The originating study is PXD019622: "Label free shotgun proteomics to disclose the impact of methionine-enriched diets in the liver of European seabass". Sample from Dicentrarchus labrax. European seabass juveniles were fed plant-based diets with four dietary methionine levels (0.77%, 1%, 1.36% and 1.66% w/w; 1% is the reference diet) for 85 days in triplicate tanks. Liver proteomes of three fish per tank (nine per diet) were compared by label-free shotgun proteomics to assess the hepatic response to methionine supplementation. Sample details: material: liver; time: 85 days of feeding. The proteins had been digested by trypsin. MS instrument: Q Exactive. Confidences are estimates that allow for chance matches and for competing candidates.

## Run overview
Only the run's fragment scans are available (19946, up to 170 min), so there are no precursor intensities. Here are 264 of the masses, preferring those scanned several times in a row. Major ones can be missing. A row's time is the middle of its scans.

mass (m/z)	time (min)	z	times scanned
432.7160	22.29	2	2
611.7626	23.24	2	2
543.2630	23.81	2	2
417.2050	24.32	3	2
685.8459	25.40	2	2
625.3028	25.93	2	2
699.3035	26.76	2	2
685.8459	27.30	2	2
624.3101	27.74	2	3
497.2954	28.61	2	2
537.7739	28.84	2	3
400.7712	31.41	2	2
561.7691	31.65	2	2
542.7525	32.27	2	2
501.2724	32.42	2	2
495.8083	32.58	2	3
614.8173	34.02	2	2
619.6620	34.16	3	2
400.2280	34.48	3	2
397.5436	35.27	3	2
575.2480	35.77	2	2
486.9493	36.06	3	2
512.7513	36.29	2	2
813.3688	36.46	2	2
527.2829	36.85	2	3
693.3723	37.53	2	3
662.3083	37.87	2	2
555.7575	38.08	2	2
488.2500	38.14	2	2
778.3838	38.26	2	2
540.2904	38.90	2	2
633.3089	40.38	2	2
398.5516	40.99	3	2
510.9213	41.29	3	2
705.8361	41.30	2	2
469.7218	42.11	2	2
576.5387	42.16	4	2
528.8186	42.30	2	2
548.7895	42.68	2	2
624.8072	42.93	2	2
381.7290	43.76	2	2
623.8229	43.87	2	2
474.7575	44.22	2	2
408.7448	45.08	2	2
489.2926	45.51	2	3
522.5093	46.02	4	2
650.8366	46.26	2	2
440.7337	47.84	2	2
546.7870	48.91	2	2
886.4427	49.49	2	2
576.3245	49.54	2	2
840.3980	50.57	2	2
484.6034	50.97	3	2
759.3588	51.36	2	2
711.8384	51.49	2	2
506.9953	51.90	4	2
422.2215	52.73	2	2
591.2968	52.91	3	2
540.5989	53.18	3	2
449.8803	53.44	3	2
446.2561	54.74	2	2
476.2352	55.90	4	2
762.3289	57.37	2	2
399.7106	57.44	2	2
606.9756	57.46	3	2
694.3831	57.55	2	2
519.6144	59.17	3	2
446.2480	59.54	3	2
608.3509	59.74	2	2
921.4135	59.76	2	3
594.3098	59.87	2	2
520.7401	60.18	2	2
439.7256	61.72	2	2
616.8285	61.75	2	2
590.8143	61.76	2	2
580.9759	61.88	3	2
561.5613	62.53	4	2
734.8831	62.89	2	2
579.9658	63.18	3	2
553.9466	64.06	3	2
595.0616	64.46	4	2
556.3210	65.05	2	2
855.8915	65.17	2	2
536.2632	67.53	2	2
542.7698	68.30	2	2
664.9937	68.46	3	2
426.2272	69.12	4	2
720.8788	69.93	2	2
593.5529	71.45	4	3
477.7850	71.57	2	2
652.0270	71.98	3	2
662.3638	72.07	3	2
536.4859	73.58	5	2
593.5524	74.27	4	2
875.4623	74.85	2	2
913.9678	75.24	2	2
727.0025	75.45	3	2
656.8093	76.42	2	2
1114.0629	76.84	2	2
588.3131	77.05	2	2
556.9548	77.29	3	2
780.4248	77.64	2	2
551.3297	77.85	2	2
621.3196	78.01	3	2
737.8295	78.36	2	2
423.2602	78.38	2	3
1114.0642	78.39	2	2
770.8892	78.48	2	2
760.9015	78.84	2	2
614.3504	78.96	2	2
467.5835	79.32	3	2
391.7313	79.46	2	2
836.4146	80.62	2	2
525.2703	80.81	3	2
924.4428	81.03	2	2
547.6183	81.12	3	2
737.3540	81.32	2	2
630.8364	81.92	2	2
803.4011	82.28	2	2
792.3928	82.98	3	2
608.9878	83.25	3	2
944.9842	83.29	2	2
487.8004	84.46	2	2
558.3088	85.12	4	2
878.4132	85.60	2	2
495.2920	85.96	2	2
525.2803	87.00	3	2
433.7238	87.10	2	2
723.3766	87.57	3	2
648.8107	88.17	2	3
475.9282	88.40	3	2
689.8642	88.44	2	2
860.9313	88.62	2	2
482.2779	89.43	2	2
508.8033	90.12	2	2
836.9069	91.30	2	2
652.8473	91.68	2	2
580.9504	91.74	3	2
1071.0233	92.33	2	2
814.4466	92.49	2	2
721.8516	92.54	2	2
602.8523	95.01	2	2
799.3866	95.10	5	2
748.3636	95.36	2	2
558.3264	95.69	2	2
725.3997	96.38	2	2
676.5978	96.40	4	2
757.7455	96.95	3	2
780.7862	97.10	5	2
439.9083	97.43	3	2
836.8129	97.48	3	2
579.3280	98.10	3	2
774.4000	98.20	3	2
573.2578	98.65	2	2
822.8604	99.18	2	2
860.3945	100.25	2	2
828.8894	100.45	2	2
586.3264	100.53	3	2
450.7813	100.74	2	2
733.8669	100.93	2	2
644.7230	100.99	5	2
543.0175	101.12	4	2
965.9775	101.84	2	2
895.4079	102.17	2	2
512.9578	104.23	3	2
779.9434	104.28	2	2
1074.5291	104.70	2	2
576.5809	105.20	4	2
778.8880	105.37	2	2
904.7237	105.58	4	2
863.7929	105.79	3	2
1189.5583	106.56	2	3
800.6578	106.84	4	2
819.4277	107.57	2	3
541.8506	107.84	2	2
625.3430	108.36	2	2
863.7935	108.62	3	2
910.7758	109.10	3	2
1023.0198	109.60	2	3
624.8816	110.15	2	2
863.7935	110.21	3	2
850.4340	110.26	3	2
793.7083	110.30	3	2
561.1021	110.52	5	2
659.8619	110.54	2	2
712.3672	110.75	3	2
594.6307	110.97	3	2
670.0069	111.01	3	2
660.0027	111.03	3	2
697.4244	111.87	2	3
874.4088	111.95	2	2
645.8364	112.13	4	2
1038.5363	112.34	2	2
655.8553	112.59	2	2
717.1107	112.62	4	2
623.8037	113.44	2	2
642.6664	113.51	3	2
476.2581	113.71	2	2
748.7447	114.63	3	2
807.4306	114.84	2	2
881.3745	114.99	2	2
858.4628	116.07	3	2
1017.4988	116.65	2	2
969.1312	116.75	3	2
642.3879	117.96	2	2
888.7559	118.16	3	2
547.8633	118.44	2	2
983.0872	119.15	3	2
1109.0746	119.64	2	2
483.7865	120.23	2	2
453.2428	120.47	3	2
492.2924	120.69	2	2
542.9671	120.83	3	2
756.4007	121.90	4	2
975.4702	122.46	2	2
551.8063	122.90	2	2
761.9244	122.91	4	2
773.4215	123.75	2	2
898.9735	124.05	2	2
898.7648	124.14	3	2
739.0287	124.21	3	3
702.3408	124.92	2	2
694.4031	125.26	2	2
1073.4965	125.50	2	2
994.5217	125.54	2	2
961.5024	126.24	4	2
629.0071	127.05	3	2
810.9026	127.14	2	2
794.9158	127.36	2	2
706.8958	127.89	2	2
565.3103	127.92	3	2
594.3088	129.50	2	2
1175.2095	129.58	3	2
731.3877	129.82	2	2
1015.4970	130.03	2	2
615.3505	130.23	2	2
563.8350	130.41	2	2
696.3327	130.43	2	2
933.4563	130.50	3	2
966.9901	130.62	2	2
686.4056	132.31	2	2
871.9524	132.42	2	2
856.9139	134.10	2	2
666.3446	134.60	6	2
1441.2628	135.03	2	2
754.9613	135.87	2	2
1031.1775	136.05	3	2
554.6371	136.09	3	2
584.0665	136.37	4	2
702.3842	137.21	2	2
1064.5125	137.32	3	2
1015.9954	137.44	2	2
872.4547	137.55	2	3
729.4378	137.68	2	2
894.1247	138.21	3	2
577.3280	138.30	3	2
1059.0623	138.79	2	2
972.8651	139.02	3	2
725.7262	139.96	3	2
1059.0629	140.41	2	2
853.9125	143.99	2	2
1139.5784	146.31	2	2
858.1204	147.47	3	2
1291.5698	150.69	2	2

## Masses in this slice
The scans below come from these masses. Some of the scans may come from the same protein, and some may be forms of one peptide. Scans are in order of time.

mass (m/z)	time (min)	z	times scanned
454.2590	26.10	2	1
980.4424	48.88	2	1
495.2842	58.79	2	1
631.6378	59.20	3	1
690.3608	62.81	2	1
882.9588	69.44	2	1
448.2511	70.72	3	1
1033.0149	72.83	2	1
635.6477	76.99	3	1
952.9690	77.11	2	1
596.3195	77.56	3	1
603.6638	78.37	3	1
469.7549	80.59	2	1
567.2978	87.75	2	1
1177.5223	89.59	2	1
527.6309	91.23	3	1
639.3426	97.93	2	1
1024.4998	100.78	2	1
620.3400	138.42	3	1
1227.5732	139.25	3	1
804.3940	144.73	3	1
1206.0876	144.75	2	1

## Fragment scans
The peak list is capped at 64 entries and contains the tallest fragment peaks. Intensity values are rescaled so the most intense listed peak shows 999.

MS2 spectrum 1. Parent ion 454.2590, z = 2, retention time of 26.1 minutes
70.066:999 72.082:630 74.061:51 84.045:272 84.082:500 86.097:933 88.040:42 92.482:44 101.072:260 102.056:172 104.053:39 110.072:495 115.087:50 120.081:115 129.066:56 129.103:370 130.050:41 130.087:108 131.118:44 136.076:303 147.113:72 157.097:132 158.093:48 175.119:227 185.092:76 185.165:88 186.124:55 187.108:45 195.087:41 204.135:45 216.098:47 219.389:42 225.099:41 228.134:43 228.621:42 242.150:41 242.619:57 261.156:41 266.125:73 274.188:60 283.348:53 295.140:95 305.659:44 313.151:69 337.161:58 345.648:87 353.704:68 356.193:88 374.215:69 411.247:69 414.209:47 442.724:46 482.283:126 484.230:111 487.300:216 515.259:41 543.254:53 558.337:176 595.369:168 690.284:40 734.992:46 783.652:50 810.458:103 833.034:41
Labelled peaks:
175.119,y1 +R
274.188,y2 +V
411.247,y3 +H
482.283,y4 +A
595.369,y5 +L
810.458,y7 +SQ
185.092,b2 +PS
313.151,b3 +Q
158.093,y1-NH3
353.704,y6-NH3^2
295.140,b3-H2O
157.097,a2
216.098,int SQ
242.150,int QL
70.066,immonium P
72.082,immonium V
84.045,immonium Q-NH3
86.097,immonium L/I
101.072,immonium Q
110.072,immonium H
Suggested sequence: PSQLAHVR 99%

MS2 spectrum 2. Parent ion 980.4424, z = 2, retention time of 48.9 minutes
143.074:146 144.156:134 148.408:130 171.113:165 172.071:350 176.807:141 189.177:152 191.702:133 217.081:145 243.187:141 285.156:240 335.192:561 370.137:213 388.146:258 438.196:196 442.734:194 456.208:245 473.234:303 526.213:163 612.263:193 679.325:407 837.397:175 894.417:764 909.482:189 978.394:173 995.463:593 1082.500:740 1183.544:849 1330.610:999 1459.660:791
Labelled peaks:
335.192,y3 +TSK
679.325,y6 +NTE
837.397,y8 +SA
894.417,y9 +G
995.463,y10 +T
1082.500,y11 +S
1183.544,y12 +T
1330.610,y13 +F
1459.660,y14 +E
217.081,b2 +SE
388.146,b4 +NG
370.137,b4-H2O
612.263,b6-H2O
171.113,int GL
172.071,int NG
285.156,int NGL
Suggested sequence: SENGLEFTSTGSANTETSK 99%

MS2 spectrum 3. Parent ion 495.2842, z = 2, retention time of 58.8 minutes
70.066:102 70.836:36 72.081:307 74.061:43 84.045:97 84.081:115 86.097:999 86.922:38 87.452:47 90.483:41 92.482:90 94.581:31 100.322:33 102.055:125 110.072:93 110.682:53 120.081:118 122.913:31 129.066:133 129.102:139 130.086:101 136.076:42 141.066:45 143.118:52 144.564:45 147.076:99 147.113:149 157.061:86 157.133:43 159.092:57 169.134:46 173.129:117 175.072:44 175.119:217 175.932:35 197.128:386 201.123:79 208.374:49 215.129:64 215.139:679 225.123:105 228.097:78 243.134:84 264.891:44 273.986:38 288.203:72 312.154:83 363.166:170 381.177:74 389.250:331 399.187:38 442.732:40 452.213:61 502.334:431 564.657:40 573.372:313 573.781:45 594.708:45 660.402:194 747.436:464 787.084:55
Labelled peaks:
175.119,y1 +R
288.203,y2 +I
389.250,y3 +T
502.334,y4 +L
573.372,y5 +A
660.402,y6 +S
747.436,y7 +S
243.134,b2 +EL
225.123,b2-H2O
312.154,b3-H2O
399.187,b4-H2O
102.055,a1
215.139,a2
147.076,int SS-CO
157.061,int SS-H2O
173.129,int LS-CO
175.072,int SS
201.123,int LS
74.061,immonium T
84.045,immonium E-H2O
86.097,immonium L/I
Suggested sequence: ELSSALTIR 99%

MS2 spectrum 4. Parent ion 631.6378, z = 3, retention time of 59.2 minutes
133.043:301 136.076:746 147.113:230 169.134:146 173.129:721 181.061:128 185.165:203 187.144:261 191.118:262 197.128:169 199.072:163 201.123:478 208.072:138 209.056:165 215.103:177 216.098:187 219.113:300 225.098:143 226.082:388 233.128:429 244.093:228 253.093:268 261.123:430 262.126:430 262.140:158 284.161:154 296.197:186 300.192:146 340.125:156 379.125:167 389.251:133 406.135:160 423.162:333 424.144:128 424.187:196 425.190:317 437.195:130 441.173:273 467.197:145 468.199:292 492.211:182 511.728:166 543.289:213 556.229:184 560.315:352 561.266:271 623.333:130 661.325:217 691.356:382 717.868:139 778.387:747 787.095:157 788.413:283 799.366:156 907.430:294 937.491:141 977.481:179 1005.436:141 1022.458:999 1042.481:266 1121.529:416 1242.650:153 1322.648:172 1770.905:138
Labelled peaks:
147.113,y1 +K
389.251,y3 +NK
560.315,y5 +GN
691.356,y6 +M
778.387,y7 +S
907.430,y8 +E
1022.458,y9 +D
511.728,y9^2
1121.529,y10 +V
561.266,y10^2
661.325,y12^2 +SL
717.868,y13^2 +L
244.093,b2 +EN
543.289,y5-NH3
1005.436,y9-NH3
226.082,b2-H2O
340.125,b3-H2O
441.173,b4-H2O
216.098,a2
300.192,int SLV
Suggested sequence: ENNTLSLVDESMGNNKK 99%

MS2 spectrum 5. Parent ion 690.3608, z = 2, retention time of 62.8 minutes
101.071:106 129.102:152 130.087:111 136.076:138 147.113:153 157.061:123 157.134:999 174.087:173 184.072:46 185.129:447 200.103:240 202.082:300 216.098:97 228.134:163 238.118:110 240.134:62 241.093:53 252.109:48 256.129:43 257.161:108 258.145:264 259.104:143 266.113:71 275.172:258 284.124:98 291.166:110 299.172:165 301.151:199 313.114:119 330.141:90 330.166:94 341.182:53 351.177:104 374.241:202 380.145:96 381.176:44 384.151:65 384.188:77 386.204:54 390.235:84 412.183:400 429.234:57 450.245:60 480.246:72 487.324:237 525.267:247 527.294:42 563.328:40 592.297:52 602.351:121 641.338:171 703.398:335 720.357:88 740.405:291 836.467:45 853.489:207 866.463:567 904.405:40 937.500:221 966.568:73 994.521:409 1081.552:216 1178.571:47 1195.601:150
Labelled peaks:
147.113,y1 +K
275.172,y2 +Q
374.241,y3 +V
487.324,y4 +L
602.351,y5 +D
703.398,y6 +T
866.463,y7 +Y
937.500,y8 +A
994.521,y9 +G
1081.552,y10 +S
1195.601,y11 +N
185.129,b2 +AL
299.172,b3 +N
386.204,b4 +S
129.102,y1-H2O
130.087,y1-NH3
257.161,y2-H2O
258.145,y2-NH3
1178.571,y11-NH3
157.134,a2
174.087,int NS-CO
184.072,int NS-H2O
202.082,int NS
216.098,int SGA
228.134,int LN
241.093,int NSG-H2O
259.104,int NSG
330.141,int NSGA
330.166,int TDL
380.145,int YTD
429.234,int TDLV
101.071,immonium Q
136.076,immonium Y
Suggested sequence: ALNSGAYTDLVQK 99%

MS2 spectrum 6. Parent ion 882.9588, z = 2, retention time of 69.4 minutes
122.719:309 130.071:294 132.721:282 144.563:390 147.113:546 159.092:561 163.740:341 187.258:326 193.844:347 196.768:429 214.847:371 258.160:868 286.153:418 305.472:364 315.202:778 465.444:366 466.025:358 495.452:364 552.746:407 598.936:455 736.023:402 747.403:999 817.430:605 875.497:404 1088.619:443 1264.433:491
Labelled peaks:
147.113,y1 +K
315.202,y3 +PA
747.403,y7
875.497,y8 +K
1088.619,y10 +NV
286.153,b2 +WV
258.160,a2
159.092,immonium W
Suggested sequence: WVQDFNVKPYATPAK selected as M+1 90%

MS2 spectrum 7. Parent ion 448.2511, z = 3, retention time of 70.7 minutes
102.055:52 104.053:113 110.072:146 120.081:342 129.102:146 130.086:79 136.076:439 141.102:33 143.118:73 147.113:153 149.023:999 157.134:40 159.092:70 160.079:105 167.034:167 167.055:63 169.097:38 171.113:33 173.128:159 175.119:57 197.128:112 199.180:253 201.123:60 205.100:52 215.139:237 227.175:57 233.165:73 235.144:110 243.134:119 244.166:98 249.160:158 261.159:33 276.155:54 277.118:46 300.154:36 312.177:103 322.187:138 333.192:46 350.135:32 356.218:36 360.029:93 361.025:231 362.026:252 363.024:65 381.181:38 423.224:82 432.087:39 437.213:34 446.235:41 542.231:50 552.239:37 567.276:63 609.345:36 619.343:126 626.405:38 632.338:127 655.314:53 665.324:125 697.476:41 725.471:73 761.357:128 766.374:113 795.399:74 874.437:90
Labelled peaks:
147.113,y1 +K
276.155,y2 +E
567.276,y4 +YQ
761.357,y6 +GH
381.181,y6^2
874.437,y7 +L
227.175,b2 +LL
356.218,b3 +E
129.102,y1-H2O
130.086,y1-NH3
199.180,a2
102.055,immonium E
110.072,immonium H
136.076,immonium Y
Suggested sequence: LLEILGHYQEK 99%

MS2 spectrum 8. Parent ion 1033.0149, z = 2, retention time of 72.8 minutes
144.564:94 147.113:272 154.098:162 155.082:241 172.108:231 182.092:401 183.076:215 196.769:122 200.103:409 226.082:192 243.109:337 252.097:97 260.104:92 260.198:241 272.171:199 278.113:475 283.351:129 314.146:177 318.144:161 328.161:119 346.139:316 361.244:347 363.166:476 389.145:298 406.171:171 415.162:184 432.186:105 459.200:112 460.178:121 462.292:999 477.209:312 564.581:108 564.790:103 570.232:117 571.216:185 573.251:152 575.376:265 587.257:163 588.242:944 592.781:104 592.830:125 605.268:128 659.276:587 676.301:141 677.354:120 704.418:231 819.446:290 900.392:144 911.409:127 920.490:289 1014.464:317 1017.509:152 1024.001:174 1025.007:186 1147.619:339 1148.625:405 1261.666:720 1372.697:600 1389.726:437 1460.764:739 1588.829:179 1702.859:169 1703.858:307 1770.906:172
Labelled peaks:
147.113,y1 +K
260.198,y2 +L
361.244,y3 +T
462.292,y4 +T
575.376,y5 +I
704.418,y6 +E
819.446,y7 +D
920.490,y8 +T
1147.619,y10 +IN
1261.666,y11 +N
1389.726,y12 +Q
1460.764,y13 +A
1588.829,y14 +Q
1702.859,y15 +N
200.103,b2 +QA
363.166,b3 +Y
477.209,b4 +N
605.268,b5 +Q
676.301,b6 +A
1017.509,y9-NH3
1372.697,y12-NH3
182.092,b2-H2O
183.076,b2-NH3
346.139,b3-NH3
459.200,b4-H2O
460.178,b4-NH3
587.257,b5-H2O
588.242,b5-NH3
659.276,b6-NH3
900.392,b8-H2O
1014.464,b9-NH3
172.108,a2
1024.001,prec-H2O^2
243.109,int NQ
278.113,int YN
314.146,int NQA
328.161,int QAQ
406.171,int YNQ
1148.625,y10 M+1
1703.858,y15 M+1
Suggested sequence: QAYNQAQNINTDEITTLK 99%

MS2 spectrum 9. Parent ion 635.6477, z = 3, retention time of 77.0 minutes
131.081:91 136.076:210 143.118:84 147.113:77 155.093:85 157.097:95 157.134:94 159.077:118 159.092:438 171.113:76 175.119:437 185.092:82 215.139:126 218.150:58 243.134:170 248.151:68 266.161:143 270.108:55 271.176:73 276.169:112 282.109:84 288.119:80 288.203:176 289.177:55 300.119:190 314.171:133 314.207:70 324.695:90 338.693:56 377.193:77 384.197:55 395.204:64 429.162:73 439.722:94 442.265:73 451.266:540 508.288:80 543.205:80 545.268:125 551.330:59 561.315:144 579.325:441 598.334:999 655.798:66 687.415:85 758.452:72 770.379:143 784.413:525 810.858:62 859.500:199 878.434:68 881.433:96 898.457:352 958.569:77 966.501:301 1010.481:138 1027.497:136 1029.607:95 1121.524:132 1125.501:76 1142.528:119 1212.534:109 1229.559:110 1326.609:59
Labelled peaks:
175.119,y1 +R
288.203,y2 +I
451.266,y3 +Y
598.334,y4 +F
784.413,y5 +W
898.457,y6 +N
1027.497,y7 +E
1142.528,y8 +D
1229.559,y9 +S
1326.609,y10 +P
266.161,b2 +HK
395.204,b3 +E
508.288,b4 +L
579.325,b5 +A
338.693,b6^2 +P
878.434,b8 +SD
439.722,b8^2
1121.524,b10 +EN
271.176,y2-NH3
384.197,y5-NH3^2
881.433,y6-NH3
1010.481,y7-NH3
1125.501,y8-NH3
1212.534,y9-NH3
248.151,b2-H2O
377.193,b3-H2O
561.315,b5-H2O
551.330,a5
157.097,int PS-CO
185.092,int PS
215.139,int EL-CO
243.134,int EL
282.109,int PSD-H2O
300.119,int PSD
314.171,int ELA
429.162,int PSDE
442.265,int KELA
543.205,int PSDEN
136.076,immonium Y
159.092,immonium W
Suggested sequence: HKELAPSDENWFYIR 99%

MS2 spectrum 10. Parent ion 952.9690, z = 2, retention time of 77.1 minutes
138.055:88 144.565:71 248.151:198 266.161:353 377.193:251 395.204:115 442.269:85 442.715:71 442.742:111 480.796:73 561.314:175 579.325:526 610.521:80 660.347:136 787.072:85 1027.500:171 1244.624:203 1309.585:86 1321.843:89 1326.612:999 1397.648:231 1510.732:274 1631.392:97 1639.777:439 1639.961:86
The same neutral mass as scan 9, in a different charge state and at about the same time. The peaks in common include that scan's b2, b3, b5, y7 and y10.
Labelled peaks:
1027.500,y7
1326.612,y10 +PSD
1397.648,y11 +A
1510.732,y12 +L
1639.777,y13 +E
266.161,b2 +HK
395.204,b3 +E
579.325,b5 +LA
1309.585,y10-NH3
248.151,b2-H2O
377.193,b3-H2O
561.314,b5-H2O
442.269,int KELA
Suggested sequence: HKELAPSDENWFYIR 90%

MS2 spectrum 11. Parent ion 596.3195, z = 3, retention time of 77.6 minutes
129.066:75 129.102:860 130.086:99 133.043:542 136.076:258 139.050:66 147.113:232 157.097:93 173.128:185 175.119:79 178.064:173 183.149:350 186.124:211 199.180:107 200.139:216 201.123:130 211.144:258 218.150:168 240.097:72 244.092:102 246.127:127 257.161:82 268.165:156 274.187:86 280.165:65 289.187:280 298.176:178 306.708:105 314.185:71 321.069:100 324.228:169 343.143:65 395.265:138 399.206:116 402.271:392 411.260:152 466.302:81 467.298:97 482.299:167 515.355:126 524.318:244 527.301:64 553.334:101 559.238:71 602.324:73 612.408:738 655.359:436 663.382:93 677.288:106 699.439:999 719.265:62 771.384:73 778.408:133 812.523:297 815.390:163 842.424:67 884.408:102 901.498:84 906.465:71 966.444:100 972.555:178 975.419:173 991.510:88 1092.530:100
Labelled peaks:
147.113,y1 +K
218.150,y2 +A
289.187,y3 +A
402.271,y4 +L
515.355,y5 +I
612.408,y6 +P
306.708,y6^2
699.439,y7 +S
812.523,y8 +I
972.555,y9 +C(+57.02)
129.066,b2 +AG
257.161,b3 +K
467.298,b5 +PL
524.318,b6 +G
655.359,b7 +M
815.390,b8 +C(+57.02)
975.419,b9 +C(+57.02)
129.102,y1-H2O
130.086,y1-NH3
200.139,y2-H2O
201.123,y2-NH3
183.149,int PL-CO
186.124,int GK
211.144,int PL
268.165,int PLG
280.165,int ISP-H2O
298.176,int ISP
321.069,int C(+57.02)C(+57.02)
324.228,int PIL
395.265,int PILA
399.206,int PLGM
411.260,int ISPI
466.302,int PILAA
559.238,int PLGMC(+57.02)
719.265,int PLGMC(+57.02)C(+57.02)
133.043,immonium C(cam)
Suggested sequence: AGKPLGMC(+57.02)C(+57.02)ISPILAAK 99%

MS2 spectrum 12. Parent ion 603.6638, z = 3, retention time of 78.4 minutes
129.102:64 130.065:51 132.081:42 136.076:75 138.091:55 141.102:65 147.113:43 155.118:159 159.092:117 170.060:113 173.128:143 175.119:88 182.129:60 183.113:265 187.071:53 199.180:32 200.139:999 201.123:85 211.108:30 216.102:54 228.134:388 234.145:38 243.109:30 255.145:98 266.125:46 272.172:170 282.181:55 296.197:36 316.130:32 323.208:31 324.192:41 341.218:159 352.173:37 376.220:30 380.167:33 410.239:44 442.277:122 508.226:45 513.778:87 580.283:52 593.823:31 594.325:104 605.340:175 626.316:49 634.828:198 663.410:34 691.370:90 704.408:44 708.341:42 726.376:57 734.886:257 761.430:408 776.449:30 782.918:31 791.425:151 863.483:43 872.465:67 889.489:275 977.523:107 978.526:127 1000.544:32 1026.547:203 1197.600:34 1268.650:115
Labelled peaks:
175.119,y1 +R
272.172,y2 +P
442.277,y4 +GL
605.340,y5 +Y
704.408,y6 +V
761.430,y7 +G
889.489,y8 +Q
1026.547,y9 +H
513.778,y9^2
1268.650,y12 +GGQ
634.828,y12^2
691.370,y13^2 +I
734.886,y14^2 +S
791.425,y15^2 +I
228.134,b2 +NL
341.218,b3 +I
255.145,y2-NH3
872.465,y8-NH3
626.316,y12-NH3^2
726.376,y14-NH3^2
782.918,y15-NH3^2
211.108,b2-NH3
323.208,b3-H2O
324.192,b3-NH3
410.239,b4-H2O
593.823,b12-H2O^2
200.139,a2
173.128,int IS-CO
183.113,int IS-H2O
201.123,int IS
243.109,int GGQ
266.125,int QH
380.167,int GGQH
136.076,immonium Y
Suggested sequence: NLISIGGQHQGVYGLPR 99%
Likely co-fragmented peptide: WETPYMHSLSTVAASK, charge 3, m/z 603.29; its peaks: y1 147.113, y2 234.145, b2 316.130, y4 376.220, y8 776.449, y9 863.483, y10 1000.544

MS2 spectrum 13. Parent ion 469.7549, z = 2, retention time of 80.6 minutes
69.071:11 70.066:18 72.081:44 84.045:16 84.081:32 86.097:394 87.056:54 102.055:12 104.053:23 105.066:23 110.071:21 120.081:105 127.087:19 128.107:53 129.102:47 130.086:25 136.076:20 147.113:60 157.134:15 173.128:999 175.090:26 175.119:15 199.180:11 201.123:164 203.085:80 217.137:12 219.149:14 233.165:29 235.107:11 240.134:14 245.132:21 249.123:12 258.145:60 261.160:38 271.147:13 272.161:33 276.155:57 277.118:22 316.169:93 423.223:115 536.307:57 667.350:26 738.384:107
Labelled peaks:
147.113,y1 +K
276.155,y2 +E
423.223,y3 +F
536.307,y4 +I
667.350,y5 +M
738.384,y6 +A
201.123,b2 +SI
272.161,b3 +A
129.102,y1-H2O
130.086,y1-NH3
258.145,y2-H2O
173.128,a2
175.090,int AM-CO
203.085,int AM
217.137,int MI-CO
233.165,int IF-CO
245.132,int MI
249.123,int FE-CO
261.160,int IF
277.118,int FE
316.169,int IAM
84.045,immonium E-H2O
84.081,immonium K-NH3
86.097,immonium L/I
102.055,immonium E
104.053,immonium M
120.081,immonium F
Suggested sequence: SIAMIFEK 99%

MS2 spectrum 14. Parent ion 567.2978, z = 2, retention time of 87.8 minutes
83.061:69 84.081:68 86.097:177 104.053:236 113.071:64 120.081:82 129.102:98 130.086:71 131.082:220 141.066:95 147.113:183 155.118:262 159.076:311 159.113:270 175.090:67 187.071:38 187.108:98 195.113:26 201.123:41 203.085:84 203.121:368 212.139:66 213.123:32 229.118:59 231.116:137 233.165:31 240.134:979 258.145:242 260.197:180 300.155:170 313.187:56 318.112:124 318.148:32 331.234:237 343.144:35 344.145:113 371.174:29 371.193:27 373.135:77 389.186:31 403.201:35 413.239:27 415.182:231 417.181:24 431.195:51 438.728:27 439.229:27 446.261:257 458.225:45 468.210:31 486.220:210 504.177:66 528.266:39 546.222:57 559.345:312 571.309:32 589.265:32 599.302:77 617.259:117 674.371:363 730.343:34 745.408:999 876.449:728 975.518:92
Labelled peaks:
147.113,y1 +K
260.197,y2 +L
331.234,y3 +A
446.261,y4 +D
559.345,y5 +I
674.371,y6 +D
745.408,y7 +A
876.449,y8 +M
438.728,y8^2
975.518,y9 +V
159.076,b2 +AS
258.145,b3 +V
389.186,b4 +M
129.102,y1-H2O
130.086,y1-NH3
141.066,b2-H2O
240.134,b3-H2O
371.174,b4-H2O
131.082,a2
159.113,int SV-CO
175.090,int MA-CO
187.071,int AD
187.108,int SV
201.123,int DI-CO
203.085,int MA
203.121,int VM-CO
229.118,int DI
231.116,int VM
300.155,int ADI
318.112,int MAD
318.148,int SVM
344.145,int DID
413.239,int IDAL
415.182,int ADID
417.181,int VMAD
431.195,int MADI
84.081,immonium K-NH3
86.097,immonium L/I
104.053,immonium M
439.229,y8^2 M+1
Suggested sequence: ASVMADIDALK 99%

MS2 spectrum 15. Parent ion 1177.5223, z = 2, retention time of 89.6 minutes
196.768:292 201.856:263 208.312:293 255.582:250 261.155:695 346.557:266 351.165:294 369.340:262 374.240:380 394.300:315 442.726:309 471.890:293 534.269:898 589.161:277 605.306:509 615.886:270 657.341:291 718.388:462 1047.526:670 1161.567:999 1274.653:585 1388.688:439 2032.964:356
Labelled peaks:
261.155,y2 +NK
374.240,y3 +L
534.269,y4 +C(+57.02)
605.306,y5 +A
718.388,y6 +L
1047.526,y10
1161.567,y11 +N
1274.653,y12 +I
1388.688,y13 +N
Suggested sequence: EGIC(+57.02)GSC(+57.02)AMNINGGNTLAC(+57.02)LNK 90%

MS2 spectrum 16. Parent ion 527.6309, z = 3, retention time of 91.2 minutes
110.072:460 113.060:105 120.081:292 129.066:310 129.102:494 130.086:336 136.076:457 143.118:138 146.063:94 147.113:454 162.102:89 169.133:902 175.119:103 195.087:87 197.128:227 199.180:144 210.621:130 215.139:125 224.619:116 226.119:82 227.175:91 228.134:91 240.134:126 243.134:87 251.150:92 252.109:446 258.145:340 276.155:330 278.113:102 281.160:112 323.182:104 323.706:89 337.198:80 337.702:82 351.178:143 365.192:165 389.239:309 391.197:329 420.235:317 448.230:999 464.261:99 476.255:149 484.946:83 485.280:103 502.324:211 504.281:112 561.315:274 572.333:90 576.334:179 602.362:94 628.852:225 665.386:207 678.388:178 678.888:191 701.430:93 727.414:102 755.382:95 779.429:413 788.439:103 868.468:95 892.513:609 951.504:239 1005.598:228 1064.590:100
Labelled peaks:
147.113,y1 +K
276.155,y2 +E
389.239,y3 +L
502.324,y4 +L
665.386,y5 +Y
779.429,y6 +N
892.513,y7 +I
1005.598,y8 +I
628.852,y11^2 +GGH
678.388,y12^2 +V
484.946,y13^3 +P
129.066,b2 +GA
226.119,b3 +P
129.102,y1-H2O
130.086,y1-NH3
258.145,y2-H2O
252.109,int GGH
351.178,int VGGH
365.192,int GGHI
391.197,int INY
448.230,int PVGGH
504.281,int IINY
561.315,int PVGGHI
110.072,immonium H
136.076,immonium Y
485.280,y13^3 M+1
678.888,y12^2 M+1
Suggested sequence: GAPVGGHIINYLLEK 80%; else GAPVGGHILNYLLEK 20%
The sequence fits with Ile and with Leu.

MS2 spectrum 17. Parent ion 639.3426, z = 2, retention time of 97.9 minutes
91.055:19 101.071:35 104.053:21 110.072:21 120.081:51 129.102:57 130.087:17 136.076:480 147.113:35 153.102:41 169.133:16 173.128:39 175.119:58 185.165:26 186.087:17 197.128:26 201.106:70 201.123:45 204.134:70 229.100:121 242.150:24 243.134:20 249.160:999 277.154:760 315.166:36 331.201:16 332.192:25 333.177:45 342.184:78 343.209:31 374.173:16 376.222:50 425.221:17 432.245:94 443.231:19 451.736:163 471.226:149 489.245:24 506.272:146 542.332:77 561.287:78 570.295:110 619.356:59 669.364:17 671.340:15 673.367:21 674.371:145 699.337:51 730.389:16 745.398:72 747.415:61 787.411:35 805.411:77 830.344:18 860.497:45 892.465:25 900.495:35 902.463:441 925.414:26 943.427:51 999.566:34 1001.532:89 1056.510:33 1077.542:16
Labelled peaks:
147.113,y1 +K
204.134,y2 +G
333.177,y3 +E
432.245,y4 +V
561.287,y5 +E
674.371,y6 +I
805.411,y7 +M
902.463,y8 +P
451.736,y8^2
1001.532,y9 +V
277.154,b2 +YI
376.222,b3 +V
129.102,y1-H2O
130.087,y1-NH3
315.166,y3-H2O
249.160,a2
169.133,int VP-CO
197.128,int VP
201.106,int PM-CO
229.100,int PM
243.134,int IE
342.184,int PMI
374.173,int MIE
471.226,int PMIE
570.295,int PMIEV
699.337,int PMIEVE
104.053,immonium M
136.076,immonium Y
Suggested sequence: YIVPMIEVEGK 99%

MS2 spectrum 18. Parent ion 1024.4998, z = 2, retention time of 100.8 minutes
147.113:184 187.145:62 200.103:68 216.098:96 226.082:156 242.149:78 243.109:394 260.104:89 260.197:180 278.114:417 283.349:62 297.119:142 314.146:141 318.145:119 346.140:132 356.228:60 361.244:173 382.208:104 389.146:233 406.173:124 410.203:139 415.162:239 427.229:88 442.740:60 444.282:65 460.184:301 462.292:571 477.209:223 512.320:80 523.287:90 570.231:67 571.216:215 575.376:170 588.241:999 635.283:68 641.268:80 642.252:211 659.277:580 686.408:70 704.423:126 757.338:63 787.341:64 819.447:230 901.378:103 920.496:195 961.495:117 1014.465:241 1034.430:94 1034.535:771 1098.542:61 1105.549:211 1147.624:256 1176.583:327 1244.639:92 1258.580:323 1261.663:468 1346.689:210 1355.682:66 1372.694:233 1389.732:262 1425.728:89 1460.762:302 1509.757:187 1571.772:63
Compared with scan 8, the neutral mass is about 17.03 Da lighter. Recurring here: scan 8's y5, y6, y7, y8, y10, y11, y12 and y13. Moved by the same mass: that scan's b3 to 346.140, b4 to 460.184, b5 to 588.241, b6 to 659.277.
Labelled peaks:
147.113,y1 +K
260.197,y2 +L
361.244,y3 +T
462.292,y4 +T
575.376,y5 +I
704.423,y6 +E
819.447,y7 +D
920.496,y8 +T
1034.535,y9 +N
1147.624,y10 +I
1261.663,y11 +N
1389.732,y12 +Q
1460.762,y13 +A
346.140,b3 +(-17.03)-QAY
460.184,b4 +N
588.241,b5 +Q
659.277,b6 +A
787.341,b7 +Q
901.378,b8 +N
1014.465,b9 +I
444.282,y4-H2O
686.408,y6-H2O
1244.639,y11-NH3
1372.694,y12-NH3
570.231,b5-H2O
571.216,b5-NH3
641.268,b6-H2O
642.252,b6-NH3
318.145,a3
200.103,int QA
216.098,int NT
243.109,int NQ
278.114,int YN
314.146,int NQA
406.173,int YNQ
427.229,int AQNI
477.209,int AYNQ
Suggested sequence: (-17.03)-QAYNQAQNINTDEITTLK 99%

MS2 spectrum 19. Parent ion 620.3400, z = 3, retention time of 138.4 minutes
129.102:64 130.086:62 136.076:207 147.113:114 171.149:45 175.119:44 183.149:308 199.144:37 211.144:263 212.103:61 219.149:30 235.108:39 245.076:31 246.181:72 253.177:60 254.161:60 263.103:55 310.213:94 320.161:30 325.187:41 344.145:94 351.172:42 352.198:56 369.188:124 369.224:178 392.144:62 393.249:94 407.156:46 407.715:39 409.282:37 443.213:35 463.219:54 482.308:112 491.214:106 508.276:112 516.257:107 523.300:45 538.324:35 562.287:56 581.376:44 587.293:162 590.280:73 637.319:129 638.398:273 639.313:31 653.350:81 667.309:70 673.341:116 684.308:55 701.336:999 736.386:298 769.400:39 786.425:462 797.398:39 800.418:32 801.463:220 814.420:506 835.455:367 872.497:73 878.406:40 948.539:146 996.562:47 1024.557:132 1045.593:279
Labelled peaks:
147.113,y1 +K
246.181,y2 +V
393.249,y3 +F
508.276,y4 +D
637.319,y5 +E
736.386,y6 +V
835.455,y7 +V
948.539,y8 +L
1045.593,y9 +P
523.300,y9^2
254.161,b2 +RP
369.188,b3 +D
516.257,b4 +F
587.293,b5 +A
701.336,b6 +N
351.172,b6^2
814.420,b7 +L
407.715,b7^2
1024.557,b9 +PL
129.102,y1-H2O
130.086,y1-NH3
684.308,b6-NH3
797.398,b7-NH3
673.341,a6
786.425,a7
996.562,a9
171.149,int VV-CO
183.149,int LP-CO
199.144,int VV
211.144,int LP
235.108,int DF-CO
245.076,int ED
263.103,int DF
310.213,int PLV
325.187,int NLP
344.145,int VED
392.144,int EDF
409.282,int PLVV
443.213,int VVED
491.214,int VEDF
538.324,int PLVVE
653.350,int PLVVED
Suggested sequence: RPDFANLPLVVEDFVK 99%

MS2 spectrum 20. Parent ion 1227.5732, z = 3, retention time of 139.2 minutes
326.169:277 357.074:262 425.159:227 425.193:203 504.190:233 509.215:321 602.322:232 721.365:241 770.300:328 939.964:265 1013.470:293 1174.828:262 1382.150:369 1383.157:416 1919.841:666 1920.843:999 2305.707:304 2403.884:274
Labelled peaks:
509.215,y4
721.365,y6 +VL
1013.470,y8 +YE
1919.841,y15
1382.150,y23^2
326.169,int PVE
602.322,int PVEYL
1920.843,y15 M+1
Suggested sequence: TMIDNETLPVEYLGGKPLC(+57.02)MNQYYEVLSSC(+57.02)R 60%

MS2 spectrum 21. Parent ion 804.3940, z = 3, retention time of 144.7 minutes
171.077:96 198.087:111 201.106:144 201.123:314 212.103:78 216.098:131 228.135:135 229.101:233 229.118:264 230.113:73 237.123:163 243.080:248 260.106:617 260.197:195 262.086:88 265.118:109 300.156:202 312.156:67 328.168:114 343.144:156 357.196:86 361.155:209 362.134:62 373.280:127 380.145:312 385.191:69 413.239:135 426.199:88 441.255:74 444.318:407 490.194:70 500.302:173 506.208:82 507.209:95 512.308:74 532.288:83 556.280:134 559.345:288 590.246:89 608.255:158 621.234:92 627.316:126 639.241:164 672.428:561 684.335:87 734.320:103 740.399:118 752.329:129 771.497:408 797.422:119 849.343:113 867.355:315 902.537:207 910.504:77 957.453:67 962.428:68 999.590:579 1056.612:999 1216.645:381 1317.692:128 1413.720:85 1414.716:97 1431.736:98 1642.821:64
Labelled peaks:
260.197,y2 +IK
373.280,y3 +L
444.318,y4 +A
559.345,y5 +D
672.428,y6 +L
771.497,y7 +V
902.537,y8 +M
999.590,y9 +P
500.302,y9^2
1056.612,y10 +G
1216.645,y11 +C(+57.02)
1317.692,y12 +T
1431.736,y13 +N
260.106,b2 +MQ
361.155,b3 +T
639.241,b5 +YD
752.329,b6 +I
867.355,b7 +D
1413.720,y13-H2O
1414.716,y13-NH3
1642.821,y15-NH3
243.080,b2-NH3
343.144,b3-H2O
506.208,b4-H2O
621.234,b5-H2O
734.320,b6-H2O
849.343,b7-H2O
962.428,b8-H2O
198.087,int NT-H2O
201.106,int PM-CO
201.123,int DI-CO
212.103,int QT-H2O
216.098,int NT
228.135,int LN
229.101,int PM
229.118,int DI
230.113,int QT
237.123,int TY-CO
262.086,int TC(+57.02)
265.118,int TY
300.156,int LDA
328.168,int PMV
362.134,int TYD-H2O
380.145,int TYD
385.191,int GPMV
413.239,int LDAL
441.255,int PMVL
507.209,int YDID
556.280,int PMVLD
627.316,int PMVLDA
Suggested sequence: MQTYDIDLNTC(+57.02)GPMVLDALIK 99%

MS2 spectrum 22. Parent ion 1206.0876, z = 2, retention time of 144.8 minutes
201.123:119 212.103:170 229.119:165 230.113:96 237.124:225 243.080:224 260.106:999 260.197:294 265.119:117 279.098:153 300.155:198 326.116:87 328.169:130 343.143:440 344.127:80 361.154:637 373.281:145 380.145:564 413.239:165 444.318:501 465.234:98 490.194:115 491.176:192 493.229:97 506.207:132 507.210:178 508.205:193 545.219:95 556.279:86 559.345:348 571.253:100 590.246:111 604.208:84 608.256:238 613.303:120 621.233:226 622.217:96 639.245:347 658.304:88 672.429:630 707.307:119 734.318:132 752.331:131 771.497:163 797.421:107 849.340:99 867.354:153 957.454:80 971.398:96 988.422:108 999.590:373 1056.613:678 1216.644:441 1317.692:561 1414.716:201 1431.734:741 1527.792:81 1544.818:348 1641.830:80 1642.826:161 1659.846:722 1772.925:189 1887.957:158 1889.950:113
The same neutral mass as scan 21, at another charge and at about the same time. Shared peaks include that scan's y5, y6, y7, y9, y10, y11, y12 and y13.
Labelled peaks:
260.197,y2 +IK
373.281,y3 +L
444.318,y4 +A
559.345,y5 +D
672.429,y6 +L
771.497,y7 +V
999.590,y9 +PM
1056.613,y10 +G
1216.644,y11 +C(+57.02)
1317.692,y12 +T
1431.734,y13 +N
1544.818,y14 +L
1659.846,y15 +D
1772.925,y16 +I
1887.957,y17 +D
260.106,b2 +MQ
361.154,b3 +T
639.245,b5 +YD
752.331,b6 +I
867.354,b7 +D
1414.716,y13-NH3
1527.792,y14-NH3
1641.830,y15-H2O
1642.826,y15-NH3
243.080,b2-NH3
343.143,b3-H2O
344.127,b3-NH3
506.207,b4-H2O
621.233,b5-H2O
622.217,b5-NH3
734.318,b6-H2O
849.340,b7-H2O
201.123,int DI-CO
212.103,int QT-H2O
229.119,int DI
230.113,int QT
237.124,int TY-CO
265.119,int TY
279.098,int YD
300.155,int LDA
328.169,int PMV
380.145,int TYD
413.239,int LDAL
493.229,int TYDI
507.210,int YDID
508.205,int QTYD
556.279,int PMVLD
Suggested sequence: MQTYDIDLNTC(+57.02)GPMVLDALIK 99%

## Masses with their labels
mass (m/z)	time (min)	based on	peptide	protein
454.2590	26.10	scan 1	PSQLAHVR	Apolipoprotein A-I (A0A8P4GDQ8)
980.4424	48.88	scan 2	SENGLEFTSTGSANTETSK	Non-selective voltage-gated ion channel VDAC1 (A0A8C4ED46)
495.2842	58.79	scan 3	ELSSALTIR	Ig-like domain-containing protein (A0A8C4ILH5)
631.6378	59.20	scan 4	ENNTLSLVDESMGNNKK	stbd1
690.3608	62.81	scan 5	ALNSGAYTDLVQK	ppt1
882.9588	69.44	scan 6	WVQDFNVKPYATPAK selected as M+1	Glutamine amidotransferase-like class 1 domain-containing protein 1 (A0A8C4EUP1)
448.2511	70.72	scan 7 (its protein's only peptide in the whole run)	LLEILGHYQEK	ddx46 (rests on one peptide)
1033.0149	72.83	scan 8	QAYNQAQNINTDEITTLK	Apolipoprotein A-I (A0A8P4GDQ8)
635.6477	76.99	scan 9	HKELAPSDENWFYIR	Small ribosomal subunit protein eS19 (A0A8P4JYT0)
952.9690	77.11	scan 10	HKELAPSDENWFYIR	Small ribosomal subunit protein eS19 (A0A8P4JYT0)
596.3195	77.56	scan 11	AGKPLGMC(+57.02)C(+57.02)ISPILAAK	Si:ch211-153b23.5 (A0A8C4EHH5)
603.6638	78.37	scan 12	NLISIGGQHQGVYGLPR	ppt1
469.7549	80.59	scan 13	SIAMIFEK	ornithine carbamoyltransferase (A0A8P4GFH9)
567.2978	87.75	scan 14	ASVMADIDALK	Apolipoprotein A-I (A0A8P4GDQ8)
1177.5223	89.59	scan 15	EGIC(+57.02)GSC(+57.02)AMNINGGNTLAC(+57.02)LNK	sdhb
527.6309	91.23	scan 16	GAPVGGHIINYLLEK (I or L uncertain)	Myosin Ic, paralog b (A0A8C4EQU7)
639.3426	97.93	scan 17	YIVPMIEVEGK	akr1a1b
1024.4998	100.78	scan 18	(-17.03)-QAYNQAQNINTDEITTLK	Apolipoprotein A-I (A0A8P4GDQ8)
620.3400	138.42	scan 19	RPDFANLPLVVEDFVK	Glutamine amidotransferase-like class 1 domain-containing protein 1 (A0A8C4EUP1)
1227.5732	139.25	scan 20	TMIDNETLPVEYLGGKPLC(+57.02)MNQYYEVLSSC(+57.02)R (uncertain)	Carnitine O-acetyltransferase a (A0A8C4F0H7), if the peptide is right
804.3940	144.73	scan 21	MQTYDIDLNTC(+57.02)GPMVLDALIK	sdhb
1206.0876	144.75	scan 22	MQTYDIDLNTC(+57.02)GPMVLDALIK	sdhb

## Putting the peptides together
- Scans 1, 8, 14 and 18: 3 peptides of Apolipoprotein A-I (LOC127362115, A0A8P4GDQ8). These scans cover residues 26-33, 104-114 and 218-235 of its 263 residues.
- Scans 5 and 12: 2 peptides of Palmitoyl-protein thioesterase 1 (ppt1, A0A8P4GG57). These scans cover residues 146-162 and 177-189 of its 317 residues.
- Scans 6 and 19: 2 peptides of Glutamine amidotransferase-like class 1 domain-containing protein 1 (A0A8C4EUP1). These scans cover residues 54-68 and 149-164 of its 206 residues.
- Scans 15, 21 and 22: 2 peptides of Succinate dehydrogenase [ubiquinone] iron-sulfur subunit, mitochondrial (sdhb, A0A8C4EEV7). These scans cover residues 64-84 and 101-122 of its 287 residues.